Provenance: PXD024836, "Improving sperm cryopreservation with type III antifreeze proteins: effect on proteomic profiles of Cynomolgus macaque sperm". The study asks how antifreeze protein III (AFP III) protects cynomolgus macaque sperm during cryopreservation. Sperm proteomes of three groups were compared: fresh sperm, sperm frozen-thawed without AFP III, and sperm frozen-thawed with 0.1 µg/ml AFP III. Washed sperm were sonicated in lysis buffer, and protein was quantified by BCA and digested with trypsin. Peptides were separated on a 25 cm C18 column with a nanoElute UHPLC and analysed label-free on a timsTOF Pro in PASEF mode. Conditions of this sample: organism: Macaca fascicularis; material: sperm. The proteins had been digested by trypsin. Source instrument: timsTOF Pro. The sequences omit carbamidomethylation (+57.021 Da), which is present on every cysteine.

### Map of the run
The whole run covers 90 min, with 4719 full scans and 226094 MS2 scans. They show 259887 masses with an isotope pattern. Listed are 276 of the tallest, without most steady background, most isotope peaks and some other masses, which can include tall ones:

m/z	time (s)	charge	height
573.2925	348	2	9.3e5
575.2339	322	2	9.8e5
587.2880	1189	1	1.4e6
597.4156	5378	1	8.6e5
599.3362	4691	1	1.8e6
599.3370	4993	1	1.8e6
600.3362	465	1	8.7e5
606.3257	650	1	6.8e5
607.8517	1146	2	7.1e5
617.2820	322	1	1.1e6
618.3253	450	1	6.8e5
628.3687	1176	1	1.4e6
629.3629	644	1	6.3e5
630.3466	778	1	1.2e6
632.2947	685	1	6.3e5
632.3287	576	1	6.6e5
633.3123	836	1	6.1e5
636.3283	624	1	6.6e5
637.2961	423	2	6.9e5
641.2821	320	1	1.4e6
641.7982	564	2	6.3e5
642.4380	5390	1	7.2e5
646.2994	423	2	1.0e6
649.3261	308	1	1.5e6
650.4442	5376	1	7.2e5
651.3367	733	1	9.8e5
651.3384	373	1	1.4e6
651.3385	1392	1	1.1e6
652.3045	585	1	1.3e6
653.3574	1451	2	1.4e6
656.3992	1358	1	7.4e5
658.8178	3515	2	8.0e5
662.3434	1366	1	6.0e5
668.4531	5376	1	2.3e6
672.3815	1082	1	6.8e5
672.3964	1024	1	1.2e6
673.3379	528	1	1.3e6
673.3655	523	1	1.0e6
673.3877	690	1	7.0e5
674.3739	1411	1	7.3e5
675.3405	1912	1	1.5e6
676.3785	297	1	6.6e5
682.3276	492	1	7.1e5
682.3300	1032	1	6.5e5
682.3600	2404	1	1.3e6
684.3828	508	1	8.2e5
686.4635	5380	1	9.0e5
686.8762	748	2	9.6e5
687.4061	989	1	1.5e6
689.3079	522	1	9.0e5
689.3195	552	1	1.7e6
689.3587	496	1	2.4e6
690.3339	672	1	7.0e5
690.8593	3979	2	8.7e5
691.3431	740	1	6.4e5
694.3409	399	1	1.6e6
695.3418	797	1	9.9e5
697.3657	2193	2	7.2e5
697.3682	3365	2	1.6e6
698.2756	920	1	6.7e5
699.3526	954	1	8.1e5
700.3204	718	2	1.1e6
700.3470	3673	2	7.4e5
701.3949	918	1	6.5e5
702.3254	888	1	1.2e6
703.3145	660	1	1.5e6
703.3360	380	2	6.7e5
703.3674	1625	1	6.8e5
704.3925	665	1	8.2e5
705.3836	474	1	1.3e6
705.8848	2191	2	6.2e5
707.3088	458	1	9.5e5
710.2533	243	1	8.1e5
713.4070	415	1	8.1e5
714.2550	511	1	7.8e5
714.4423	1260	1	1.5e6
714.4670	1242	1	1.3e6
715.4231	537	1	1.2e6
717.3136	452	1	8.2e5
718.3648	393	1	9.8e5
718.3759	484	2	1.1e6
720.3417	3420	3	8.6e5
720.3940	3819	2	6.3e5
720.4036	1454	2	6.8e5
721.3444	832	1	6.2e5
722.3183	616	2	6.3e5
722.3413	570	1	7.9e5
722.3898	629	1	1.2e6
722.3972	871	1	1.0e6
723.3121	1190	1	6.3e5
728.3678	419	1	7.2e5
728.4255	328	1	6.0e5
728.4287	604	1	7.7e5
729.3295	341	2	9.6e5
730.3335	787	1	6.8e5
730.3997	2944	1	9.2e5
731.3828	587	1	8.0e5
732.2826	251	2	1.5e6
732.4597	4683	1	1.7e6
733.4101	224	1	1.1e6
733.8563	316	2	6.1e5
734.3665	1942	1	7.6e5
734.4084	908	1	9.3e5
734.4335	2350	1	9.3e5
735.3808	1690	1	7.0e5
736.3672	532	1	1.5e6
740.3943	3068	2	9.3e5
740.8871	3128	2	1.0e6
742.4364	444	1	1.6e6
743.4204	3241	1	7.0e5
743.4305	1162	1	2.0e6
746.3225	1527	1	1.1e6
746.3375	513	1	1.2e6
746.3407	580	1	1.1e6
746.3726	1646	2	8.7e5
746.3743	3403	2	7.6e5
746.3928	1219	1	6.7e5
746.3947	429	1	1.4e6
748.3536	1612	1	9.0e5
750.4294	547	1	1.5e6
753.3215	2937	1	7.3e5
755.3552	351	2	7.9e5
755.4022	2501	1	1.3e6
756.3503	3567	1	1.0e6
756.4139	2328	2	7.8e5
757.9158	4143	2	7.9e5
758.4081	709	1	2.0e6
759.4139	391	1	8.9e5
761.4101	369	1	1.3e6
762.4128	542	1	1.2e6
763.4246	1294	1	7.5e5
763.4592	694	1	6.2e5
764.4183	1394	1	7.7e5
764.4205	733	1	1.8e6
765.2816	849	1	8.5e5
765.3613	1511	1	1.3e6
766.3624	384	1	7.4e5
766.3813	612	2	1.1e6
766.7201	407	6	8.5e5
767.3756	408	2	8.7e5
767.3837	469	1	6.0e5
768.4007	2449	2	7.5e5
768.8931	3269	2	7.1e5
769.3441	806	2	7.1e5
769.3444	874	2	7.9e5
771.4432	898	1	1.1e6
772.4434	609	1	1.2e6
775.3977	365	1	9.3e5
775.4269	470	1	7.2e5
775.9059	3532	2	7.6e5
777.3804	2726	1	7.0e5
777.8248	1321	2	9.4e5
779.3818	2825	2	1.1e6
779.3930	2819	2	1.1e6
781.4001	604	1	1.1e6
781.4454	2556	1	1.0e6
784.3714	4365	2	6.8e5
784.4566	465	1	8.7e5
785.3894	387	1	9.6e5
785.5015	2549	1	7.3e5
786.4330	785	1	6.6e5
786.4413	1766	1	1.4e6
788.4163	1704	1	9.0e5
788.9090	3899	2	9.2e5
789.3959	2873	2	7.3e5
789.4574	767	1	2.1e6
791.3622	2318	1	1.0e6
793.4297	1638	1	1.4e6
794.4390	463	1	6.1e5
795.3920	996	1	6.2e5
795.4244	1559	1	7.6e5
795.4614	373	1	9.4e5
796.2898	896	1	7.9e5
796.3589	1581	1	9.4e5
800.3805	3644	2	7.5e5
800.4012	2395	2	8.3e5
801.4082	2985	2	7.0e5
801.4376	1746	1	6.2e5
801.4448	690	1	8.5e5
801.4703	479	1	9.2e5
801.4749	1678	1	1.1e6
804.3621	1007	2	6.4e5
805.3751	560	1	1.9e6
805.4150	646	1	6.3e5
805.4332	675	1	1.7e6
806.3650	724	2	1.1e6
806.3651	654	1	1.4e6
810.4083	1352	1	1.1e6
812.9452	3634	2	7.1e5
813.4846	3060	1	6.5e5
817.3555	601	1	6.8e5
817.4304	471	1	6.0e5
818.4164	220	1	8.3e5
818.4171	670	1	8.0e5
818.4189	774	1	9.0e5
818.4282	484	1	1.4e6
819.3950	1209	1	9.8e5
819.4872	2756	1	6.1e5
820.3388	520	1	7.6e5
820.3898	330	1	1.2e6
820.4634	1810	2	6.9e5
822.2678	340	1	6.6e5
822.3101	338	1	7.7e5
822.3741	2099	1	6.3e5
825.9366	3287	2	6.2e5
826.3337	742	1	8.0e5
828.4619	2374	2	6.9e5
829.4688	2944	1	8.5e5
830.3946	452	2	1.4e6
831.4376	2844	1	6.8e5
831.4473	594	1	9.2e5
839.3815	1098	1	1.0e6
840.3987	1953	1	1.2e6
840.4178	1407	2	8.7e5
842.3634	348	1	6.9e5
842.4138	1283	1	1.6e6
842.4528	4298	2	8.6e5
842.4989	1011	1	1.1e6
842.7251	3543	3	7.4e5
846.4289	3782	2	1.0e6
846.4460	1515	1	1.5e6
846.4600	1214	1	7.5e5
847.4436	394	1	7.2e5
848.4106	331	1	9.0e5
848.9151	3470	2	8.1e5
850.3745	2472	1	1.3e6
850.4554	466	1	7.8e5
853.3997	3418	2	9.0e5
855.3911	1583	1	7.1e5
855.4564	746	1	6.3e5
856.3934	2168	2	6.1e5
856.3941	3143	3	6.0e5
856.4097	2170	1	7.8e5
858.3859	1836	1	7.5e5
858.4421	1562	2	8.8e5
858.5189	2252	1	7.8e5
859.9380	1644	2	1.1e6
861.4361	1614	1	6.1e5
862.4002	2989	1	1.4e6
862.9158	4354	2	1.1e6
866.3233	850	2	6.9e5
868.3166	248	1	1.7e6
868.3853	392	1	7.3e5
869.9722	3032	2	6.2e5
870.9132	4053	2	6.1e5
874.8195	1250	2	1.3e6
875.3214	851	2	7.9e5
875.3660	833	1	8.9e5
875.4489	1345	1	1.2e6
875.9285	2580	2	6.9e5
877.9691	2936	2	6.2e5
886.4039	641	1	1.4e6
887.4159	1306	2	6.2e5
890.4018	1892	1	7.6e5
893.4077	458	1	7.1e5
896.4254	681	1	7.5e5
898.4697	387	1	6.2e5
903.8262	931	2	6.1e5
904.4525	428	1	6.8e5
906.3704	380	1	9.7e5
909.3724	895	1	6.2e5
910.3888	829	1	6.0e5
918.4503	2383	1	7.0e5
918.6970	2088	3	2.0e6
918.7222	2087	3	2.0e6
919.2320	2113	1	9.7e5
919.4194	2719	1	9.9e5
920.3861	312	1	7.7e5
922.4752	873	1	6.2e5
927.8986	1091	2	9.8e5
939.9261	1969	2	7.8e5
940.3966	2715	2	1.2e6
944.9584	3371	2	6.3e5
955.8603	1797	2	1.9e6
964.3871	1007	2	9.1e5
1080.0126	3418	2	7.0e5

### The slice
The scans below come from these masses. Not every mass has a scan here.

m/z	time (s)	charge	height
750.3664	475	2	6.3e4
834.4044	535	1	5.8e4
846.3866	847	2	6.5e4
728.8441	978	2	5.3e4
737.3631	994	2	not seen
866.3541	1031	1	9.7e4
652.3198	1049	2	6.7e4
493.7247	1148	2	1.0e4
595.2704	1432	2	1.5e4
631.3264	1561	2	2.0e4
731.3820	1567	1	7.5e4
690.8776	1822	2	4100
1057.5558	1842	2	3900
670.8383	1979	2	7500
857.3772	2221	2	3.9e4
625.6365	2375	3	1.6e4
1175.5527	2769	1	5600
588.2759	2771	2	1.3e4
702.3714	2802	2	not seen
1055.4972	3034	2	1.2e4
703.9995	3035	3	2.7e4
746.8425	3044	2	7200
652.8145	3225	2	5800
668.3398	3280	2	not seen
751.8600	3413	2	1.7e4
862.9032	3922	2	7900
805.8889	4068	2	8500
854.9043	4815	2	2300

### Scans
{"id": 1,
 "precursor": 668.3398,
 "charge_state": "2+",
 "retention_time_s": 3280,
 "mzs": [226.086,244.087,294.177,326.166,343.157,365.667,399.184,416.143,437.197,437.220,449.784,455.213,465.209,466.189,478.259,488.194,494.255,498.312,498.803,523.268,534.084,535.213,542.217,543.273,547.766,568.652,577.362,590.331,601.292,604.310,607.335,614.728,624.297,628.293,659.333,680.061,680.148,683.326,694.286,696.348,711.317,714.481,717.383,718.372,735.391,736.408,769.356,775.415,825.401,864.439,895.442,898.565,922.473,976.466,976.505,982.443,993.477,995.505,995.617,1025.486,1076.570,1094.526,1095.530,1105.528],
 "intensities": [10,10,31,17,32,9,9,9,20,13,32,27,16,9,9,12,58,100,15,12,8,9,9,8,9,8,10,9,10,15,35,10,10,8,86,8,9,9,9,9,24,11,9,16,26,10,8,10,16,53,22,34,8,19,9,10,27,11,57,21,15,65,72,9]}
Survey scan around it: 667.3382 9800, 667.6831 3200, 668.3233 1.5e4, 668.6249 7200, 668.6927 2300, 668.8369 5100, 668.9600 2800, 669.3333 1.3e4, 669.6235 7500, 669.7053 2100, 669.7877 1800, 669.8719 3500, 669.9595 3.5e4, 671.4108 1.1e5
Identified fragments: 294.177 -> y2, 494.255 -> y4, 607.335 -> y5, 735.391 -> y6, 864.439 -> y7, 993.477 -> y8, 1094.526 -> y9, 547.766 -> y9^2, 604.310 -> y10^2, 717.383 -> y6-H2O, 718.372 -> y6-NH3, 976.466 -> y8-NH3, 326.166 -> b3-NH3, 455.213 -> b4-NH3, 711.317 -> b6-H2O, 825.401 -> b7-NH3, 895.442 -> b8-H2O, 1025.486 -> b9-NH3, 659.333 -> precursor-H2O^2, 488.194 -> internal-TEEQ, 1095.530 -> y9+i
Interpretation: QLTEEQIAEFK
How sure: near certain

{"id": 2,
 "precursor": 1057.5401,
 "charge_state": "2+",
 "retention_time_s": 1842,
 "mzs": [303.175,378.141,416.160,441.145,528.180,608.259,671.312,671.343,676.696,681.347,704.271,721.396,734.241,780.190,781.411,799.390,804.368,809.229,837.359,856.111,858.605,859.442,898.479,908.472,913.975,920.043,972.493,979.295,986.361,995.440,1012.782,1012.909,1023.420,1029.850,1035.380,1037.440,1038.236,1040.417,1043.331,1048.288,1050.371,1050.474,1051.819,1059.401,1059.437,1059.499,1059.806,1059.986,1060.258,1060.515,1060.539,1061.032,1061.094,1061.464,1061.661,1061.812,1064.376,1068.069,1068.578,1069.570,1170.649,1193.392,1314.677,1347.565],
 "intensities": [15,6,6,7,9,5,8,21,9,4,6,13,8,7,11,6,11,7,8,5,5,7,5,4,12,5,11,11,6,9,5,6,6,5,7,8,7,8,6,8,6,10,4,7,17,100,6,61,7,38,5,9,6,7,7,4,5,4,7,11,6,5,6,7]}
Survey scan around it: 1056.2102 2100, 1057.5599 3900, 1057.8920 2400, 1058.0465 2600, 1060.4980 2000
Identified fragments: 303.175 -> y2, 671.343 -> y6, 799.390 -> y7, 898.479 -> y8, 1068.578 -> y10, 972.493 -> y18^2, 681.347 -> b7, 913.975 -> y17-H2O^2
Interpretation: GLVQPGEVQ[+0.9840]HGLVQPGVDQR
How sure: toss-up
Also possible: GLVQ[+0.9840]PGEVQHGLVQPGVDQR, long shot

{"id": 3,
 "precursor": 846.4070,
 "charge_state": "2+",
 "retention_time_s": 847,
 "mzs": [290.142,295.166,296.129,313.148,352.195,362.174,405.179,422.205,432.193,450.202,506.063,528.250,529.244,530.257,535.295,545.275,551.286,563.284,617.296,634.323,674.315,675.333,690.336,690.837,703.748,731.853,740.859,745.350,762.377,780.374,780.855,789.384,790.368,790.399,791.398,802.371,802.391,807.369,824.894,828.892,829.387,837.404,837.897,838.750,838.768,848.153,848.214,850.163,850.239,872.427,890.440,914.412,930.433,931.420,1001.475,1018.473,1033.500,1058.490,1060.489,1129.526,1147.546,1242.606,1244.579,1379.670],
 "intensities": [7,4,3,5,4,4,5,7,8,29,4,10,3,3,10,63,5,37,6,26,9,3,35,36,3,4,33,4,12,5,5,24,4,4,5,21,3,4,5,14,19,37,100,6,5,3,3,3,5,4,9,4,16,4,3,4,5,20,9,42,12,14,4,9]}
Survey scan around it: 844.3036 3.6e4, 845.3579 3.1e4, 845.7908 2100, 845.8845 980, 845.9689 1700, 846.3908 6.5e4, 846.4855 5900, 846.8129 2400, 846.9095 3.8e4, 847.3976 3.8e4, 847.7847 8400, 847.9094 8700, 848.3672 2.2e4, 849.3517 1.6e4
Identified fragments: 545.275 -> y4, 674.315 -> y5, 802.371 -> y6, 930.433 -> y7, 1058.490 -> y8, 1129.526 -> y9, 1242.606 -> y10, 1379.670 -> y11, 690.336 -> y11^2, 740.859 -> y12^2, 789.384 -> y13^2, 313.148 -> b3, 450.202 -> b4, 563.284 -> b5, 634.323 -> b6, 762.377 -> b7, 890.440 -> b8, 1147.546 -> b10, 1244.579 -> b11, 528.250 -> y4-NH3, 731.853 -> y12-H2O^2, 780.374 -> y13-H2O^2, 432.193 -> b4-H2O, 617.296 -> b6-NH3, 745.350 -> b7-NH3, 872.427 -> b8-H2O, 1001.475 -> b9-NH3, 535.295 -> a5, 837.404 -> precursor-H2O^2, 837.897 -> precursor-NH3^2, 352.195 -> internal-THL, 690.837 -> y11^2+i
Interpretation: NPTHLAQQQEPWSR
How sure: near certain

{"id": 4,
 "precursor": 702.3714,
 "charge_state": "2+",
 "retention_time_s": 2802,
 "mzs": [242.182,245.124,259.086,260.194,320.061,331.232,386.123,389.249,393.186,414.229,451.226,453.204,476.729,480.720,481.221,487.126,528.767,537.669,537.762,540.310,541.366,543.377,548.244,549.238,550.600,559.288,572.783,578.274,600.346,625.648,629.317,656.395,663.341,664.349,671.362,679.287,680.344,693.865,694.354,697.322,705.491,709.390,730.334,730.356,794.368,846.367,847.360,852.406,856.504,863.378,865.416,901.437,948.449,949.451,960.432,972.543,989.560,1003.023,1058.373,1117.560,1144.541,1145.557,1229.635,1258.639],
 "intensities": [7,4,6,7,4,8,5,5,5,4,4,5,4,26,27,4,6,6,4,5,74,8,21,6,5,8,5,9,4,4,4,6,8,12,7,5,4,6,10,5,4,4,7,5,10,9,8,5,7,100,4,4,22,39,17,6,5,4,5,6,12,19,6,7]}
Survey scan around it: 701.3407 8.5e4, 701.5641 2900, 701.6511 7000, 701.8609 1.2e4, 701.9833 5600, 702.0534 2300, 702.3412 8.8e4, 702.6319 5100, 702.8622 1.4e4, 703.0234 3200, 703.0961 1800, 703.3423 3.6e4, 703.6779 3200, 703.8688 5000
Identified fragments: 260.194 -> y2, 331.232 -> y3, 541.366 -> y5, 656.395 -> y6, 856.504 -> y8, 548.244 -> b4, 863.378 -> b7, 960.432 -> b8, 480.720 -> b8^2, 1144.541 -> b10, 572.783 -> b10^2, 629.317 -> b11^2, 242.182 -> y2-H2O, 1229.635 -> y11-H2O, 730.356 -> b6-H2O, 846.367 -> b7-NH3, 693.865 -> precursor-NH3^2, 481.221 -> b8^2+i
Interpretation: REFDLSDPLALK
How sure: near certain

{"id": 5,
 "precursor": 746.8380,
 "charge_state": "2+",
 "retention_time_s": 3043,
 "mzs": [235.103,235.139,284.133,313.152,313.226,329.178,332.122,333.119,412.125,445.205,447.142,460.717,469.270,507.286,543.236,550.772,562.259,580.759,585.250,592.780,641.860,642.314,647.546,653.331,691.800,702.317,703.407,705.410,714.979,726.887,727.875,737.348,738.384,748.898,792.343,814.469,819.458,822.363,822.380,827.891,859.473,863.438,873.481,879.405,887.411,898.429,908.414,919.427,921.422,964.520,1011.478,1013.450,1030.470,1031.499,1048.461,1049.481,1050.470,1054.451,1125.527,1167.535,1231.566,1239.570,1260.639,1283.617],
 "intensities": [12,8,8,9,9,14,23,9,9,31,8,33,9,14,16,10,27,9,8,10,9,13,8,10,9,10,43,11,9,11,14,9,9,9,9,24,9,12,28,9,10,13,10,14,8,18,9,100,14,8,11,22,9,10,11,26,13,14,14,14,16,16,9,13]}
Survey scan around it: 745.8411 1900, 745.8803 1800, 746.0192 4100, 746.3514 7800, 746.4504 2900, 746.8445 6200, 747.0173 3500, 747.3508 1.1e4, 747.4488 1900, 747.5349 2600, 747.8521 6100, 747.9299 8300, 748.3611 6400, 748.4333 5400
Identified fragments: no assignments
Interpretation: unknown

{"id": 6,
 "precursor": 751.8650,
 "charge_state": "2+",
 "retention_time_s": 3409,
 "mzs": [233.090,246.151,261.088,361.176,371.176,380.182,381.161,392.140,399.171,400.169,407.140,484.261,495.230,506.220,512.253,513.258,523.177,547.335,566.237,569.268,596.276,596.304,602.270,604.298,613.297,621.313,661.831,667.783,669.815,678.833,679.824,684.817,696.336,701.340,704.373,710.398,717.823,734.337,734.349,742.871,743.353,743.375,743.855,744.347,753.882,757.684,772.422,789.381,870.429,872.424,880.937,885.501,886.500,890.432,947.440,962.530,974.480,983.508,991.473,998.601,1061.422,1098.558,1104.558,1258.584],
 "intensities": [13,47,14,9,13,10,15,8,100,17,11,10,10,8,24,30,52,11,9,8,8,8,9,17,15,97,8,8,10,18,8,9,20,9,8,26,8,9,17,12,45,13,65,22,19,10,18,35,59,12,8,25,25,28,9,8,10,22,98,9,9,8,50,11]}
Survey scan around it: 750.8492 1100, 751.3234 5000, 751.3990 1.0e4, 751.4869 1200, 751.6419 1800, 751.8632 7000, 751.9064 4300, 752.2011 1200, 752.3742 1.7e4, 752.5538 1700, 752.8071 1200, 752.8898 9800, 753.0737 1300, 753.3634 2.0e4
Identified fragments: 246.151 -> y2, 361.176 -> y3, 789.381 -> y6, 890.432 -> y7, 991.473 -> y8, 1104.558 -> y9, 621.313 -> y10^2, 399.171 -> b3, 512.253 -> b4, 613.297 -> b5, 872.424 -> y7-H2O, 669.815 -> y11-NH3^2, 381.161 -> b3-H2O, 495.230 -> b4-NH3, 596.276 -> b5-NH3, 696.336 -> b6-H2O, 371.176 -> a3, 484.261 -> a4, 742.871 -> precursor-H2O^2, 743.353 -> precursor-NH3^2, 743.375 -> precursor-H2O^2+i, 743.855 -> precursor-NH3^2+i
Interpretation: FNHLTTWLEDAR
How sure: very likely

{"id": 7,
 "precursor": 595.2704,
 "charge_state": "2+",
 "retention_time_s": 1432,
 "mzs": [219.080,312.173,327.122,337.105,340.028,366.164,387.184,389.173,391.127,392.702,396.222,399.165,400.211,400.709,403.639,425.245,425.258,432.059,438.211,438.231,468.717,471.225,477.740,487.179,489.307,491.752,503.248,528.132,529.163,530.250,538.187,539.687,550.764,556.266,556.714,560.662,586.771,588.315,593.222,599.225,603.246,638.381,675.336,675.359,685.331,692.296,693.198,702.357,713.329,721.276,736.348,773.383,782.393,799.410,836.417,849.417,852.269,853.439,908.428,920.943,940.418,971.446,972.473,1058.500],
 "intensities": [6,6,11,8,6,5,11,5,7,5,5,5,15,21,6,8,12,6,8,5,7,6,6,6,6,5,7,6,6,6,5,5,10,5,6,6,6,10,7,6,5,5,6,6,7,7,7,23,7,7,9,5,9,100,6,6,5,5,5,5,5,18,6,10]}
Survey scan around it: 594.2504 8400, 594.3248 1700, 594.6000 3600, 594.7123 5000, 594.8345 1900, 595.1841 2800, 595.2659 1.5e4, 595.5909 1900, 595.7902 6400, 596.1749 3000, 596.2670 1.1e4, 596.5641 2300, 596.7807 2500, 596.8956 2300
Identified fragments: 312.173 -> y2, 425.258 -> y3, 588.315 -> y4, 702.357 -> y5, 799.410 -> y6, 400.211 -> y6^2, 971.446 -> y8, 1058.500 -> y9, 219.080 -> b2, 391.127 -> b4, 685.331 -> y5-NH3, 782.393 -> y6-NH3, 586.771 -> precursor-NH3^2
Interpretation: MSGDPNYLHR
How sure: near certain

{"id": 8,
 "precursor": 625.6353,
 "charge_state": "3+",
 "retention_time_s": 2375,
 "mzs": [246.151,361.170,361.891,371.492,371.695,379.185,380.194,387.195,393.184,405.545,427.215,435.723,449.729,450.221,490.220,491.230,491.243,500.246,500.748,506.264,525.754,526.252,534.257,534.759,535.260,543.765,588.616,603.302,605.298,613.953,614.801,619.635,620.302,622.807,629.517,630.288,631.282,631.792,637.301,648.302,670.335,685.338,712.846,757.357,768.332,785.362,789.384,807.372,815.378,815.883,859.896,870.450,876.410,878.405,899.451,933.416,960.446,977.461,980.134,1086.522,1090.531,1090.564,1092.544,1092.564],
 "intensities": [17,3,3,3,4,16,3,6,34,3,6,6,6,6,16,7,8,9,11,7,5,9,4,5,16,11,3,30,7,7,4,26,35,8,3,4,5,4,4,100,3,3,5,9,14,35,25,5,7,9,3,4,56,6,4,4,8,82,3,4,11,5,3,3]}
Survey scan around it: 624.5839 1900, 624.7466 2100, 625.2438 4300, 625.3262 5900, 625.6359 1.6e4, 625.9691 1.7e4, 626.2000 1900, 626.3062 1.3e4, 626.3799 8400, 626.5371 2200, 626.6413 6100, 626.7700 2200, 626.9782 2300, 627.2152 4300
Identified fragments: 246.151 -> y2, 490.220 -> y4, 603.302 -> y5, 789.384 -> y6, 876.410 -> y7, 977.461 -> y8, 1090.531 -> y9, 859.896 -> y14^2, 387.195 -> b3, 534.257 -> b4, 648.302 -> b5, 785.362 -> b6, 393.184 -> b6^2, 449.729 -> b7^2, 500.246 -> b8^2, 1086.522 -> b9, 543.765 -> b9^2, 815.378 -> b13^2, 960.446 -> y8-NH3, 605.298 -> y10-H2O^2, 630.288 -> b5-H2O, 631.282 -> b5-NH3, 768.332 -> b6-NH3, 491.243 -> b8-H2O^2, 534.759 -> b9-H2O^2, 506.264 -> a4, 619.635 -> precursor-H2O^3, 815.883 -> b13^2+i
Interpretation: RETFNHLTSWLEDAR
How sure: near certain

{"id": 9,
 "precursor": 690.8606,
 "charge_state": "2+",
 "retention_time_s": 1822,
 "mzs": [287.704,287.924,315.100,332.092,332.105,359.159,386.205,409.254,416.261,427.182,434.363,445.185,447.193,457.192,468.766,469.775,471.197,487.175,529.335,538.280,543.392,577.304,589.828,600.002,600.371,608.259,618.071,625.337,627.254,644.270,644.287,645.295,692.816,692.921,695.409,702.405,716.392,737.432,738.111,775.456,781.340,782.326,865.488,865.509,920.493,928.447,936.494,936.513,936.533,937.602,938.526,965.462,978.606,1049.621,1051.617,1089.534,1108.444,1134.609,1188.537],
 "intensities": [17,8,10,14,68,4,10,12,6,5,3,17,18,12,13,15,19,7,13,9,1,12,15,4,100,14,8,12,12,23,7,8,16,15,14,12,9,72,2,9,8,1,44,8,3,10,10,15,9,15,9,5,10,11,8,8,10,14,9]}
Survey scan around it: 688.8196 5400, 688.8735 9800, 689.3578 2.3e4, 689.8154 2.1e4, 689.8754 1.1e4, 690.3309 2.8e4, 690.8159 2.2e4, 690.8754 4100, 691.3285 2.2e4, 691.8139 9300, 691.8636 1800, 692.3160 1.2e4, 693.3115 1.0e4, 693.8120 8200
Identified fragments: 416.261 -> y3, 529.335 -> y4, 600.371 -> y5, 737.432 -> y6, 865.509 -> y7, 936.533 -> y8, 468.766 -> y8^2, 1049.621 -> y9, 589.828 -> y10^2, 332.105 -> b3, 445.185 -> b4, 644.287 -> b6, 781.340 -> b7, 965.462 -> b9, 427.182 -> b4-H2O, 627.254 -> b6-NH3
Interpretation: SDEIAQHALQLR
How sure: near certain

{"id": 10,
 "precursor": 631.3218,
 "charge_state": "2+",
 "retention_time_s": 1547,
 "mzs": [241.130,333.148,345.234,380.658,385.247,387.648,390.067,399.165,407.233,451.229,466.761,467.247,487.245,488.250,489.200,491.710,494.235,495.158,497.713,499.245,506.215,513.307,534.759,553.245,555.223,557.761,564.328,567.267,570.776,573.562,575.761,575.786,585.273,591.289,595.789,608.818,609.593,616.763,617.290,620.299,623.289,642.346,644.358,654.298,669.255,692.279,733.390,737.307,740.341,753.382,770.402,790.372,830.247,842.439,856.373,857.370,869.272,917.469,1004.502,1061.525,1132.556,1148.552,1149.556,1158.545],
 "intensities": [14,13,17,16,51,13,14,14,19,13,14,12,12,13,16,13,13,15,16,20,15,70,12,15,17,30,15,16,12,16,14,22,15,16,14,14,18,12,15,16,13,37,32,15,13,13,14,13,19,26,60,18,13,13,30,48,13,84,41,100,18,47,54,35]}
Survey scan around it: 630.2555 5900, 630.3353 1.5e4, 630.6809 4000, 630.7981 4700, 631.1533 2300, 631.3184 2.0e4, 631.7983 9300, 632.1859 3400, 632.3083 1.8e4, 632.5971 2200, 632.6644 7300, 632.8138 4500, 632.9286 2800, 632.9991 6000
Identified fragments: 385.247 -> y3, 513.307 -> y4, 642.346 -> y5, 770.402 -> y6, 917.469 -> y7, 1004.502 -> y8, 1061.525 -> y9, 1148.552 -> y10, 620.299 -> b6, 753.382 -> y6-NH3, 494.235 -> y8-NH3^2, 499.245 -> internal-QEQL, 1149.556 -> y10+i
Interpretation: LSGSFQEQLPR
How sure: near certain

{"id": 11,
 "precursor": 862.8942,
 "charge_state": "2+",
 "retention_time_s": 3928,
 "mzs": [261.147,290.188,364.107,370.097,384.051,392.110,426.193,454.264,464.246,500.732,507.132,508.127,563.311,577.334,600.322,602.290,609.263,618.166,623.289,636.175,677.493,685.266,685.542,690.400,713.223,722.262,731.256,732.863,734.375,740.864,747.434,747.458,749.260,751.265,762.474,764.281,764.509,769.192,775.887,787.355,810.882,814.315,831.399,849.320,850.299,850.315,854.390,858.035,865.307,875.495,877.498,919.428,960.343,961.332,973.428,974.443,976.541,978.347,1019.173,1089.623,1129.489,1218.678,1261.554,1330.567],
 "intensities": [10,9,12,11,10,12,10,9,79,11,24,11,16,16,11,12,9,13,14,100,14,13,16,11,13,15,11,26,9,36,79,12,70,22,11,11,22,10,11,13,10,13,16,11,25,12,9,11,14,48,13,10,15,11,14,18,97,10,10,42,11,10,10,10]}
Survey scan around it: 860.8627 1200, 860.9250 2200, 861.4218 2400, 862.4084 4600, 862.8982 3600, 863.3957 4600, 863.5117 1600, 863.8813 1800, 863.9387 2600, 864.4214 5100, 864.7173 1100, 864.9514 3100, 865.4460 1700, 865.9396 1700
Identified fragments: 464.246 -> y4, 577.334 -> y5, 747.434 -> y7, 875.495 -> y8, 976.541 -> y9, 1089.623 -> y10, 1218.678 -> y11, 740.864 -> y13^2, 392.110 -> b3, 507.132 -> b4, 636.175 -> b5, 749.260 -> b6, 850.315 -> b7, 978.347 -> b8, 1261.554 -> b11, 618.166 -> b5-H2O, 685.266 -> b6-CH4SO, 731.256 -> b6-H2O, 960.343 -> b8-H2O, 961.332 -> b8-NH3, 1330.567 -> b12-H2O, 364.107 -> a3, 854.390 -> precursor-NH3^2
Interpretation: DEM[+15.9949]DEITQGLISVMK
How sure: near certain

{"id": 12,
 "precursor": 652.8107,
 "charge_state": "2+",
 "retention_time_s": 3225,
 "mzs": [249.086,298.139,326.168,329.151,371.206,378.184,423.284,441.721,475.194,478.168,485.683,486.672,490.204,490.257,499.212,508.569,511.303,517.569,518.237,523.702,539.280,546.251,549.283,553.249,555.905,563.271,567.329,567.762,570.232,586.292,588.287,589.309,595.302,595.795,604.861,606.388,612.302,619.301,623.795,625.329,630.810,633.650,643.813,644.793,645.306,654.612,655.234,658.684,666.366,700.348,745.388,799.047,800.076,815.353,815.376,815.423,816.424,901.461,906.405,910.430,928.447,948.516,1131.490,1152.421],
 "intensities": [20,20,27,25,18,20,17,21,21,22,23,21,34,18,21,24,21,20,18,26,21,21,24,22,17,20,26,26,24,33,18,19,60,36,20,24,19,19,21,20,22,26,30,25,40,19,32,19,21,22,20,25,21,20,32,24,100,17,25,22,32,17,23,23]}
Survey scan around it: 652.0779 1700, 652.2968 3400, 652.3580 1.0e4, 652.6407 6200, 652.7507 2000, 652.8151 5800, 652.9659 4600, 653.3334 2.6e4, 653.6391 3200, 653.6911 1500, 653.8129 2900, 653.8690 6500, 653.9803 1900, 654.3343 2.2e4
Identified fragments: 490.257 -> y4, 619.301 -> y5, 815.423 -> y7, 595.302 -> y10^2, 490.204 -> b4, 815.376 -> b7, 928.447 -> b8, 700.348 -> y6-H2O, 586.292 -> y10-H2O^2, 570.232 -> b5-NH3, 910.430 -> b8-H2O, 643.813 -> precursor-H2O^2, 326.168 -> internal-PVE
Interpretation: DMSRPVELSDR
How sure: near certain

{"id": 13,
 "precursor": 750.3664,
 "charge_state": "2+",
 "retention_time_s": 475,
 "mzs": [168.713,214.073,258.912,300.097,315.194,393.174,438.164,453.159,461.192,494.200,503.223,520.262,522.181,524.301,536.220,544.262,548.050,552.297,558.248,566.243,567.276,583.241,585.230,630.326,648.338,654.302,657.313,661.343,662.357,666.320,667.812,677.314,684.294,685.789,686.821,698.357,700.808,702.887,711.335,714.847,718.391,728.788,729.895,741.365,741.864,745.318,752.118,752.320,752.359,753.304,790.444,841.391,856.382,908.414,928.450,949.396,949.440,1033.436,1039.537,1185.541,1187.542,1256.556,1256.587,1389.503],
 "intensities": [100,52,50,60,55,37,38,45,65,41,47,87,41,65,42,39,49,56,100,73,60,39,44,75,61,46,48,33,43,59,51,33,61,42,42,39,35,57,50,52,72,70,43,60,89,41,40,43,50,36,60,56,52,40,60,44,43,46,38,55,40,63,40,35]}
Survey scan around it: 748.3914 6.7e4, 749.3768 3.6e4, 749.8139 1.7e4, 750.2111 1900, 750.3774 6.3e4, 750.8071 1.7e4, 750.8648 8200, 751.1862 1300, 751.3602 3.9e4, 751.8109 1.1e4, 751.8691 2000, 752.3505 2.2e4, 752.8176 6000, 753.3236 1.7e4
Identified fragments: 315.194 -> y3, 1039.537 -> y9, 520.262 -> y9^2, 666.320 -> y11^2, 714.847 -> y12^2, 461.192 -> b4, 711.335 -> b6, 1185.541 -> b10, 1256.587 -> b11, 677.314 -> b12^2, 657.313 -> y11-H2O^2, 741.365 -> precursor-H2O^2, 741.864 -> precursor-NH3^2
Interpretation: APYELHEHHAAPK
How sure: likely

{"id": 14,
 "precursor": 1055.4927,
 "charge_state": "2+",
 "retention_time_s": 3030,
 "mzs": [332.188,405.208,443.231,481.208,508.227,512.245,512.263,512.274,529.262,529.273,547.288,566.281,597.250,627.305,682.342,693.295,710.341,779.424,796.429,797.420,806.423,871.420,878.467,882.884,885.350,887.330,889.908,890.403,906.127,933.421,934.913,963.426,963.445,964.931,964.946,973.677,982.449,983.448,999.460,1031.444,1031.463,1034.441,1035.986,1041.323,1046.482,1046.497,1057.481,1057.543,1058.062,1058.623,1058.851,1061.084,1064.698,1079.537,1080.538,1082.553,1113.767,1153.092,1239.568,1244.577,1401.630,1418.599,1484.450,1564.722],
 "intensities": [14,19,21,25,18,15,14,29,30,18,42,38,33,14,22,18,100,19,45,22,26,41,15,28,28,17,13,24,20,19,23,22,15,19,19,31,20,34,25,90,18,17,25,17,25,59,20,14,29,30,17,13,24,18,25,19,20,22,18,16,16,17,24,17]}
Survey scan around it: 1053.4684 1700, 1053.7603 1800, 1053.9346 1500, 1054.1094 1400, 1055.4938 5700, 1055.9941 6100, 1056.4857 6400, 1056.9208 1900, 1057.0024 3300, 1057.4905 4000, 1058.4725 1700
Identified fragments: 512.274 -> y4, 627.305 -> y5, 871.420 -> y7, 1031.463 -> y8, 889.908 -> y14^2, 963.445 -> y15^2, 547.288 -> b5, 710.341 -> b6, 1079.537 -> b9, 1239.568 -> b10, 982.449 -> b16^2, 529.273 -> b5-H2O, 806.423 -> b7-NH3, 1046.497 -> precursor-H2O^2, 405.208 -> internal-QYL, 890.403 -> y14^2+i
Interpretation: IAFSQYLQQCPFDEHVK
How sure: near certain

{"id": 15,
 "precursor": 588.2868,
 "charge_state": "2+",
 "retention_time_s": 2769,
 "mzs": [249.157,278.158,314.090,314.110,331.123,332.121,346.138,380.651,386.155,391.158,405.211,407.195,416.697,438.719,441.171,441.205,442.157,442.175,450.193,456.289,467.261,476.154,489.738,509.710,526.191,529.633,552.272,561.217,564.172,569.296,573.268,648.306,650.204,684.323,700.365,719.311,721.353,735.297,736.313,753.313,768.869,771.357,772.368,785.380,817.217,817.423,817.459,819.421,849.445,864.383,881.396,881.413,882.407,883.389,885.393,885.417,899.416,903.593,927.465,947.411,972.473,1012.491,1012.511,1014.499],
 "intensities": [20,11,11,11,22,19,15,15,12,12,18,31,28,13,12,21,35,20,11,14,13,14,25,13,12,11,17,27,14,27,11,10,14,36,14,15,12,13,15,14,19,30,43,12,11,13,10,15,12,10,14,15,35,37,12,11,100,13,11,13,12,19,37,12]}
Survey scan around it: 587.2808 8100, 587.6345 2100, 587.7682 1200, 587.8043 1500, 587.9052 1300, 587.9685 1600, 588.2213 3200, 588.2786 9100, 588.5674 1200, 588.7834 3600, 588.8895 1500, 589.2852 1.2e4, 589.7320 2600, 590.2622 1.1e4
Identified fragments: 569.296 -> y4, 684.323 -> y5, 771.357 -> y6, 899.416 -> y7, 1012.511 -> y8, 405.211 -> b3, 882.407 -> b7, 552.272 -> y4-NH3, 881.413 -> y7-H2O, 441.205 -> y7-H2O^2, 864.383 -> b7-H2O, 249.157 -> a2, 331.123 -> internal-QSD, 391.158 -> internal-DQF
Interpretation: YIQSDQFFK
How sure: near certain

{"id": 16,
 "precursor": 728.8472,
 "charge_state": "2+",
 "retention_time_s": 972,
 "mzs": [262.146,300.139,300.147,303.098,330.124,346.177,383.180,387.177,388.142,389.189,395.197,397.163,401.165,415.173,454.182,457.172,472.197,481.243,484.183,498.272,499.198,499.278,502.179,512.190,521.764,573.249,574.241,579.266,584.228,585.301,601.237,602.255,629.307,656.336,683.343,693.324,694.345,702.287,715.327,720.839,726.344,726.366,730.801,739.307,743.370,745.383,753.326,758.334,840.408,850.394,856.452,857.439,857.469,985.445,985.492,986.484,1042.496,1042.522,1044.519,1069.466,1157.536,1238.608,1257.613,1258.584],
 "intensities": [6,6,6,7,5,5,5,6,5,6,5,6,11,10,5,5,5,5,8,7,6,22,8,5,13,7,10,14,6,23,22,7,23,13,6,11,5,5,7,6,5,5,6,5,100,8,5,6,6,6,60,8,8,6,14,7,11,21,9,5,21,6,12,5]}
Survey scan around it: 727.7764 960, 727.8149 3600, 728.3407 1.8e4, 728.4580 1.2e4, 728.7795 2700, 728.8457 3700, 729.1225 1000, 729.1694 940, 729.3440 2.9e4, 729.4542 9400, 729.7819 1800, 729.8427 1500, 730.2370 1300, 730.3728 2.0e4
Identified fragments: 262.146 -> y2, 498.272 -> y4, 585.301 -> y5, 656.336 -> y6, 743.370 -> y7, 856.452 -> y8, 985.492 -> y9, 1042.522 -> y10, 521.764 -> y10^2, 1157.536 -> y11, 579.266 -> y11^2, 693.324 -> y13^2, 300.147 -> b3, 415.173 -> b4, 472.197 -> b5, 601.237 -> b6, 481.243 -> y4-NH3, 726.344 -> y7-NH3, 397.163 -> b4-H2O, 454.182 -> b5-H2O, 395.197 -> internal-ASHV
Interpretation: AEVDGEISASHVSR
How sure: near certain

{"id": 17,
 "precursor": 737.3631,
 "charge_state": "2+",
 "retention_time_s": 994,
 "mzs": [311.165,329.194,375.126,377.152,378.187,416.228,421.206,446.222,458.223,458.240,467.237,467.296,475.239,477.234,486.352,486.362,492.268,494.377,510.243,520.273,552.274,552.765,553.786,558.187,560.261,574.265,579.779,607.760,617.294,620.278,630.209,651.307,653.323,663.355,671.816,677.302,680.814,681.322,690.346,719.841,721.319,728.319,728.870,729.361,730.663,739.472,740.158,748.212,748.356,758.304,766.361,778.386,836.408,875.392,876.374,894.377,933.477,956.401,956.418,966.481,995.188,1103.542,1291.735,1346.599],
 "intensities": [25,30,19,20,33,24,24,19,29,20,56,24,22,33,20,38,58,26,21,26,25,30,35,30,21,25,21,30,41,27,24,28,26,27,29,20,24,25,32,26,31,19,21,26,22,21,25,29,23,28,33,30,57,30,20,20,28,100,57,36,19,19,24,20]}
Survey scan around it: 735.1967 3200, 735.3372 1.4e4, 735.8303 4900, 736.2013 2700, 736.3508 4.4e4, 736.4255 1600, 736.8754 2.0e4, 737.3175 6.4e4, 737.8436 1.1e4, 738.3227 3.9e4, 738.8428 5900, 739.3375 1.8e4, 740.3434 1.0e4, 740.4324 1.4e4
Identified fragments: no assignments
Interpretation: no peptide assigned

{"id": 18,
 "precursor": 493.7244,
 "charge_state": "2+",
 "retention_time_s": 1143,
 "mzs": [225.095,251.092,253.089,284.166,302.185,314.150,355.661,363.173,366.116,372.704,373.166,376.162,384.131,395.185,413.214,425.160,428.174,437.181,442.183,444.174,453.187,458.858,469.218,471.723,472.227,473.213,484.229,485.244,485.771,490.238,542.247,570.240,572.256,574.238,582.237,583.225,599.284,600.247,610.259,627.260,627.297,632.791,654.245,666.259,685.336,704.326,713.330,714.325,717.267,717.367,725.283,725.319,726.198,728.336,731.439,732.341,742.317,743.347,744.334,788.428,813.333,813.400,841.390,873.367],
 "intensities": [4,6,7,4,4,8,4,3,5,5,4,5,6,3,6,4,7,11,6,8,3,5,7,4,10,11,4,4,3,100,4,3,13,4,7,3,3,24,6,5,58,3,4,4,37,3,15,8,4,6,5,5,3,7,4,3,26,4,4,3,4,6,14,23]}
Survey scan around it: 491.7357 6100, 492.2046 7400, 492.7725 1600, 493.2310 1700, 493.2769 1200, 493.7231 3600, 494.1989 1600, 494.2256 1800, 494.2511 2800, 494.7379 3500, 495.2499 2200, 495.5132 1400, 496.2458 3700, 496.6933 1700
Identified fragments: 490.238 -> y4, 627.297 -> y5, 314.150 -> y5^2, 742.317 -> y6, 873.367 -> y7, 437.181 -> y7^2, 376.162 -> y3-NH3, 472.227 -> y4-H2O, 473.213 -> y4-NH3, 610.259 -> y5-NH3, 725.283 -> y6-NH3, 428.174 -> y7-H2O^2, 225.095 -> internal-DH-CO, 253.089 -> internal-DH, 384.131 -> internal-MDH, 453.187 -> internal-HPSM
Interpretation: IMDHPSMR
How sure: near certain

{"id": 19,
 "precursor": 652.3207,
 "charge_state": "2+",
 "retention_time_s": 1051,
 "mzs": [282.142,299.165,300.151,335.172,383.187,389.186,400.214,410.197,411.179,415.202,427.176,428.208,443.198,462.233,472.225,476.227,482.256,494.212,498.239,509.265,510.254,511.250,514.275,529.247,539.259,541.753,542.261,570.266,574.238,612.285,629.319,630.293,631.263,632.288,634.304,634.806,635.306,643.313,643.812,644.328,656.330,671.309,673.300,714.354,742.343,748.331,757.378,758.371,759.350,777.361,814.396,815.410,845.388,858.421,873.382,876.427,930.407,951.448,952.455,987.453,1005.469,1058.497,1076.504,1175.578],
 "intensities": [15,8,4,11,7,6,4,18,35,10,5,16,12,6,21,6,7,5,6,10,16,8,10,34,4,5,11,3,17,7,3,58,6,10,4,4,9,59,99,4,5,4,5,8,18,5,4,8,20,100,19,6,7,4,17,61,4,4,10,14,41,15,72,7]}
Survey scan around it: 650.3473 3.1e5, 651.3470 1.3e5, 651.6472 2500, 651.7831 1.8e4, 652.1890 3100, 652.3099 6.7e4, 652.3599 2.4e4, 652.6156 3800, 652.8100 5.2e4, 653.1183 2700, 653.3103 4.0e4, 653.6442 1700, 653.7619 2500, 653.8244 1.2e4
Identified fragments: 335.172 -> y3, 472.225 -> y4, 529.247 -> y5, 630.293 -> y6, 777.361 -> y7, 389.186 -> y7^2, 876.427 -> y8, 1005.469 -> y9, 1076.504 -> y10, 1175.578 -> y11, 299.165 -> b3, 428.208 -> b4, 612.285 -> y6-H2O, 759.350 -> y7-H2O, 858.421 -> y8-H2O, 987.453 -> y9-H2O, 1058.497 -> y10-H2O, 282.142 -> b3-NH3, 410.197 -> b4-H2O, 411.179 -> b4-NH3, 509.265 -> b5-H2O, 510.254 -> b5-NH3, 656.330 -> b6-H2O, 757.378 -> b7-H2O, 814.396 -> b8-H2O, 951.448 -> b9-H2O, 476.227 -> b9-H2O^2, 541.753 -> b10-H2O^2, 570.266 -> b11-H2O^2, 400.214 -> a4, 643.313 -> precursor-H2O^2, 300.151 -> internal-VAE, 443.198 -> internal-FTGH
Interpretation: QVAEVFTGHMGK
How sure: near certain

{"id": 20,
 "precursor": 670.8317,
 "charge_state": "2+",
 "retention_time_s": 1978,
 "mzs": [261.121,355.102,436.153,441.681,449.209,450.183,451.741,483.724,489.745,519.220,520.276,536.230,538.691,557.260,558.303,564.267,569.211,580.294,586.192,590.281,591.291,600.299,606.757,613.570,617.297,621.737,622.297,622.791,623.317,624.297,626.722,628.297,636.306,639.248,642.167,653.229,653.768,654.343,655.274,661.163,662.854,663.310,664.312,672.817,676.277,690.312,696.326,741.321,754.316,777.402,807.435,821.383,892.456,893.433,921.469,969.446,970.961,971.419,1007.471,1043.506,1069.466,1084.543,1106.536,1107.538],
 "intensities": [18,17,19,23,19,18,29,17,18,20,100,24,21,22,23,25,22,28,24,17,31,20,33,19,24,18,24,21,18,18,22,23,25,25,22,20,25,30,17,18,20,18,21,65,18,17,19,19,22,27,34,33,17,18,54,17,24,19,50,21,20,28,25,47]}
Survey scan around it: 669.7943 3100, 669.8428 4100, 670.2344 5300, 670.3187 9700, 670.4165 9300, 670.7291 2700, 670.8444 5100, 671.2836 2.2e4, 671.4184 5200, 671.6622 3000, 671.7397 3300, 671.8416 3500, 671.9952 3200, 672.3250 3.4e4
Identified fragments: 1007.471 -> y8, 1106.536 -> y9, 622.297 -> y10^2, 449.209 -> b4, 821.383 -> b7, 617.297 -> b6-H2O
Interpretation: PHVDSVWPFEK
How sure: very likely

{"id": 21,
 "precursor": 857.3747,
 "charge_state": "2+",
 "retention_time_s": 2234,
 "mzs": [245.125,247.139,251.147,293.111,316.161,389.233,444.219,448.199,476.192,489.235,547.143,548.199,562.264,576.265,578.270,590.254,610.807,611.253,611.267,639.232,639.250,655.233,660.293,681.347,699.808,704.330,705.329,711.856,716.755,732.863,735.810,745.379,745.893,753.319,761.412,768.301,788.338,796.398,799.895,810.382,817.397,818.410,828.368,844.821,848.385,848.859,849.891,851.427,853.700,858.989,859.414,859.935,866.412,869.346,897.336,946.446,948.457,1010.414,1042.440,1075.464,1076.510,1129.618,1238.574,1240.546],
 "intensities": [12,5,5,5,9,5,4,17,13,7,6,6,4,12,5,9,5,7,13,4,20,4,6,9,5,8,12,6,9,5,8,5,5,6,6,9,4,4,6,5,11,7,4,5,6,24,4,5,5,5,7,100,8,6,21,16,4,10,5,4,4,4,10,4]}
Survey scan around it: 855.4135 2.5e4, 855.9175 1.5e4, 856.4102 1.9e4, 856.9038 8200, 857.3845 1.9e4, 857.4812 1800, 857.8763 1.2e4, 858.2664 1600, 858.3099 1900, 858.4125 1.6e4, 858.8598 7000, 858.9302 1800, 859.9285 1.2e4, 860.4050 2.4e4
Identified fragments: 489.235 -> y4, 576.265 -> y5, 704.330 -> y6, 817.397 -> y7, 946.446 -> y8, 245.125 -> b2, 316.161 -> b3, 476.192 -> b4, 639.250 -> b5, 768.301 -> b6, 897.336 -> b7, 1010.414 -> b8, 611.267 -> y10-NH3^2, 448.199 -> a4, 611.253 -> a5, 848.859 -> precursor-NH3^2
Interpretation: PFACYEEIQSQADR
How sure: near certain

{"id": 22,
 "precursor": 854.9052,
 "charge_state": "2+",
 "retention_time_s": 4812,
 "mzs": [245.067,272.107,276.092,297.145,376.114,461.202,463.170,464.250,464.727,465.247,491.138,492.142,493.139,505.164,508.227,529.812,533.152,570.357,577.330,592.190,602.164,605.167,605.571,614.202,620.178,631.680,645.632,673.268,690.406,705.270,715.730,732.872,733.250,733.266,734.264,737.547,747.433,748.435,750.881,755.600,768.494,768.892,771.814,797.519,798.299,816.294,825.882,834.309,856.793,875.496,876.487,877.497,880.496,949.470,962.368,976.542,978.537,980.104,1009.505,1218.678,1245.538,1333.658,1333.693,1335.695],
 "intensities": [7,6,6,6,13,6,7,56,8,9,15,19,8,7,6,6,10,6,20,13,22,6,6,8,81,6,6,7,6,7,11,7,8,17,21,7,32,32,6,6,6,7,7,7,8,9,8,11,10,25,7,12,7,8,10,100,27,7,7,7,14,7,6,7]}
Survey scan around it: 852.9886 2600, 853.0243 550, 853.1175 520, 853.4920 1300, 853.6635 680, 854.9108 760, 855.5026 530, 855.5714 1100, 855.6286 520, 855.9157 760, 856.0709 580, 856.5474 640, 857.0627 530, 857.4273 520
Relative to scan 11, this peptide measures about 15.98 Da lighter. The peaks in common include scan 11's y4, y5, y7, y8, y9 and y11. Shifted by that mass, divided by the ion's charge: that scan's b6 to 733.266, b8 to 962.368, y13^2 to 732.872.
Identified fragments: 464.250 -> y4, 577.330 -> y5, 690.406 -> y6, 747.433 -> y7, 875.496 -> y8, 976.542 -> y9, 1218.678 -> y11, 1333.693 -> y12, 732.872 -> y13^2, 376.114 -> b3, 491.138 -> b4, 620.178 -> b5, 733.266 -> b6, 834.309 -> b7, 962.368 -> b8, 1245.538 -> b11, 602.164 -> b5-H2O, 816.294 -> b7-H2O, 592.190 -> a5, 705.270 -> a6
Interpretation: DEMDEITQGLISVMK
How sure: near certain

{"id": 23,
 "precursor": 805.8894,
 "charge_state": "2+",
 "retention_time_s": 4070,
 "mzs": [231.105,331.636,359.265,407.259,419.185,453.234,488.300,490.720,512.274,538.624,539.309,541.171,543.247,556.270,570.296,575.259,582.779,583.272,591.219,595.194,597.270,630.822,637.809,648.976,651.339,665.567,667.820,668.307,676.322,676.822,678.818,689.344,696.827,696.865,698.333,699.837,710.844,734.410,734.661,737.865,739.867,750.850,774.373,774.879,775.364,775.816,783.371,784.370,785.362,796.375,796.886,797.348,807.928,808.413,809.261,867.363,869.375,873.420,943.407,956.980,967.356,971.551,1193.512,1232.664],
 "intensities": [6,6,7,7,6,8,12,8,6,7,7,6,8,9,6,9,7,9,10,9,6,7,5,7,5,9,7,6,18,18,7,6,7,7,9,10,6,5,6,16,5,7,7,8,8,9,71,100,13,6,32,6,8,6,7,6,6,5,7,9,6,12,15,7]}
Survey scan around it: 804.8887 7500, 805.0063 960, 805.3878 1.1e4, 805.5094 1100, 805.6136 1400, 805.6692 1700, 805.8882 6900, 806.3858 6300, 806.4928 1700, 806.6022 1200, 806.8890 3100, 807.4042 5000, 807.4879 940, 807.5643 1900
Identified fragments: no assignments
Interpretation: no confident match

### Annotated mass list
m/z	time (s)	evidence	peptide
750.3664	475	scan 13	APYELHEHHAAPK (uncertain)
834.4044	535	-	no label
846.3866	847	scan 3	NPTHLAQQQEPWSR
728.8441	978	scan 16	AEVDGEISASHVSR
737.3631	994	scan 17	no label
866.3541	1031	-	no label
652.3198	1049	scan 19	QVAEVFTGHMGK
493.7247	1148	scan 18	IMDHPSMR
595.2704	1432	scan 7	MSGDPNYLHR
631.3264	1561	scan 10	LSGSFQEQLPR
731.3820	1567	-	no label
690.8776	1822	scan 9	SDEIAQHALQLR
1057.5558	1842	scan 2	GLVQPGEVQ[+0.9840]HGLVQPGVDQR (only a guess)
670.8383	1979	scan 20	PHVDSVWPFEK
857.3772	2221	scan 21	PFACYEEIQSQADR
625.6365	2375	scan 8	RETFNHLTSWLEDAR
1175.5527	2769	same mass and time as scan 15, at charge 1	YIQSDQFFK
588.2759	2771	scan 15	YIQSDQFFK
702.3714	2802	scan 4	REFDLSDPLALK
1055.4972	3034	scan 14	IAFSQYLQQCPFDEHVK
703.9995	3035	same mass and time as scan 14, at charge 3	IAFSQYLQQCPFDEHVK
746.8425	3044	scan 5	no label
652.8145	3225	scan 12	DMSRPVELSDR
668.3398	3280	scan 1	QLTEEQIAEFK
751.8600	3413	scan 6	FNHLTTWLEDAR
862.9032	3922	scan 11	DEM[+15.9949]DEITQGLISVMK
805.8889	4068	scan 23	no label
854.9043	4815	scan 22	DEMDEITQGLISVMK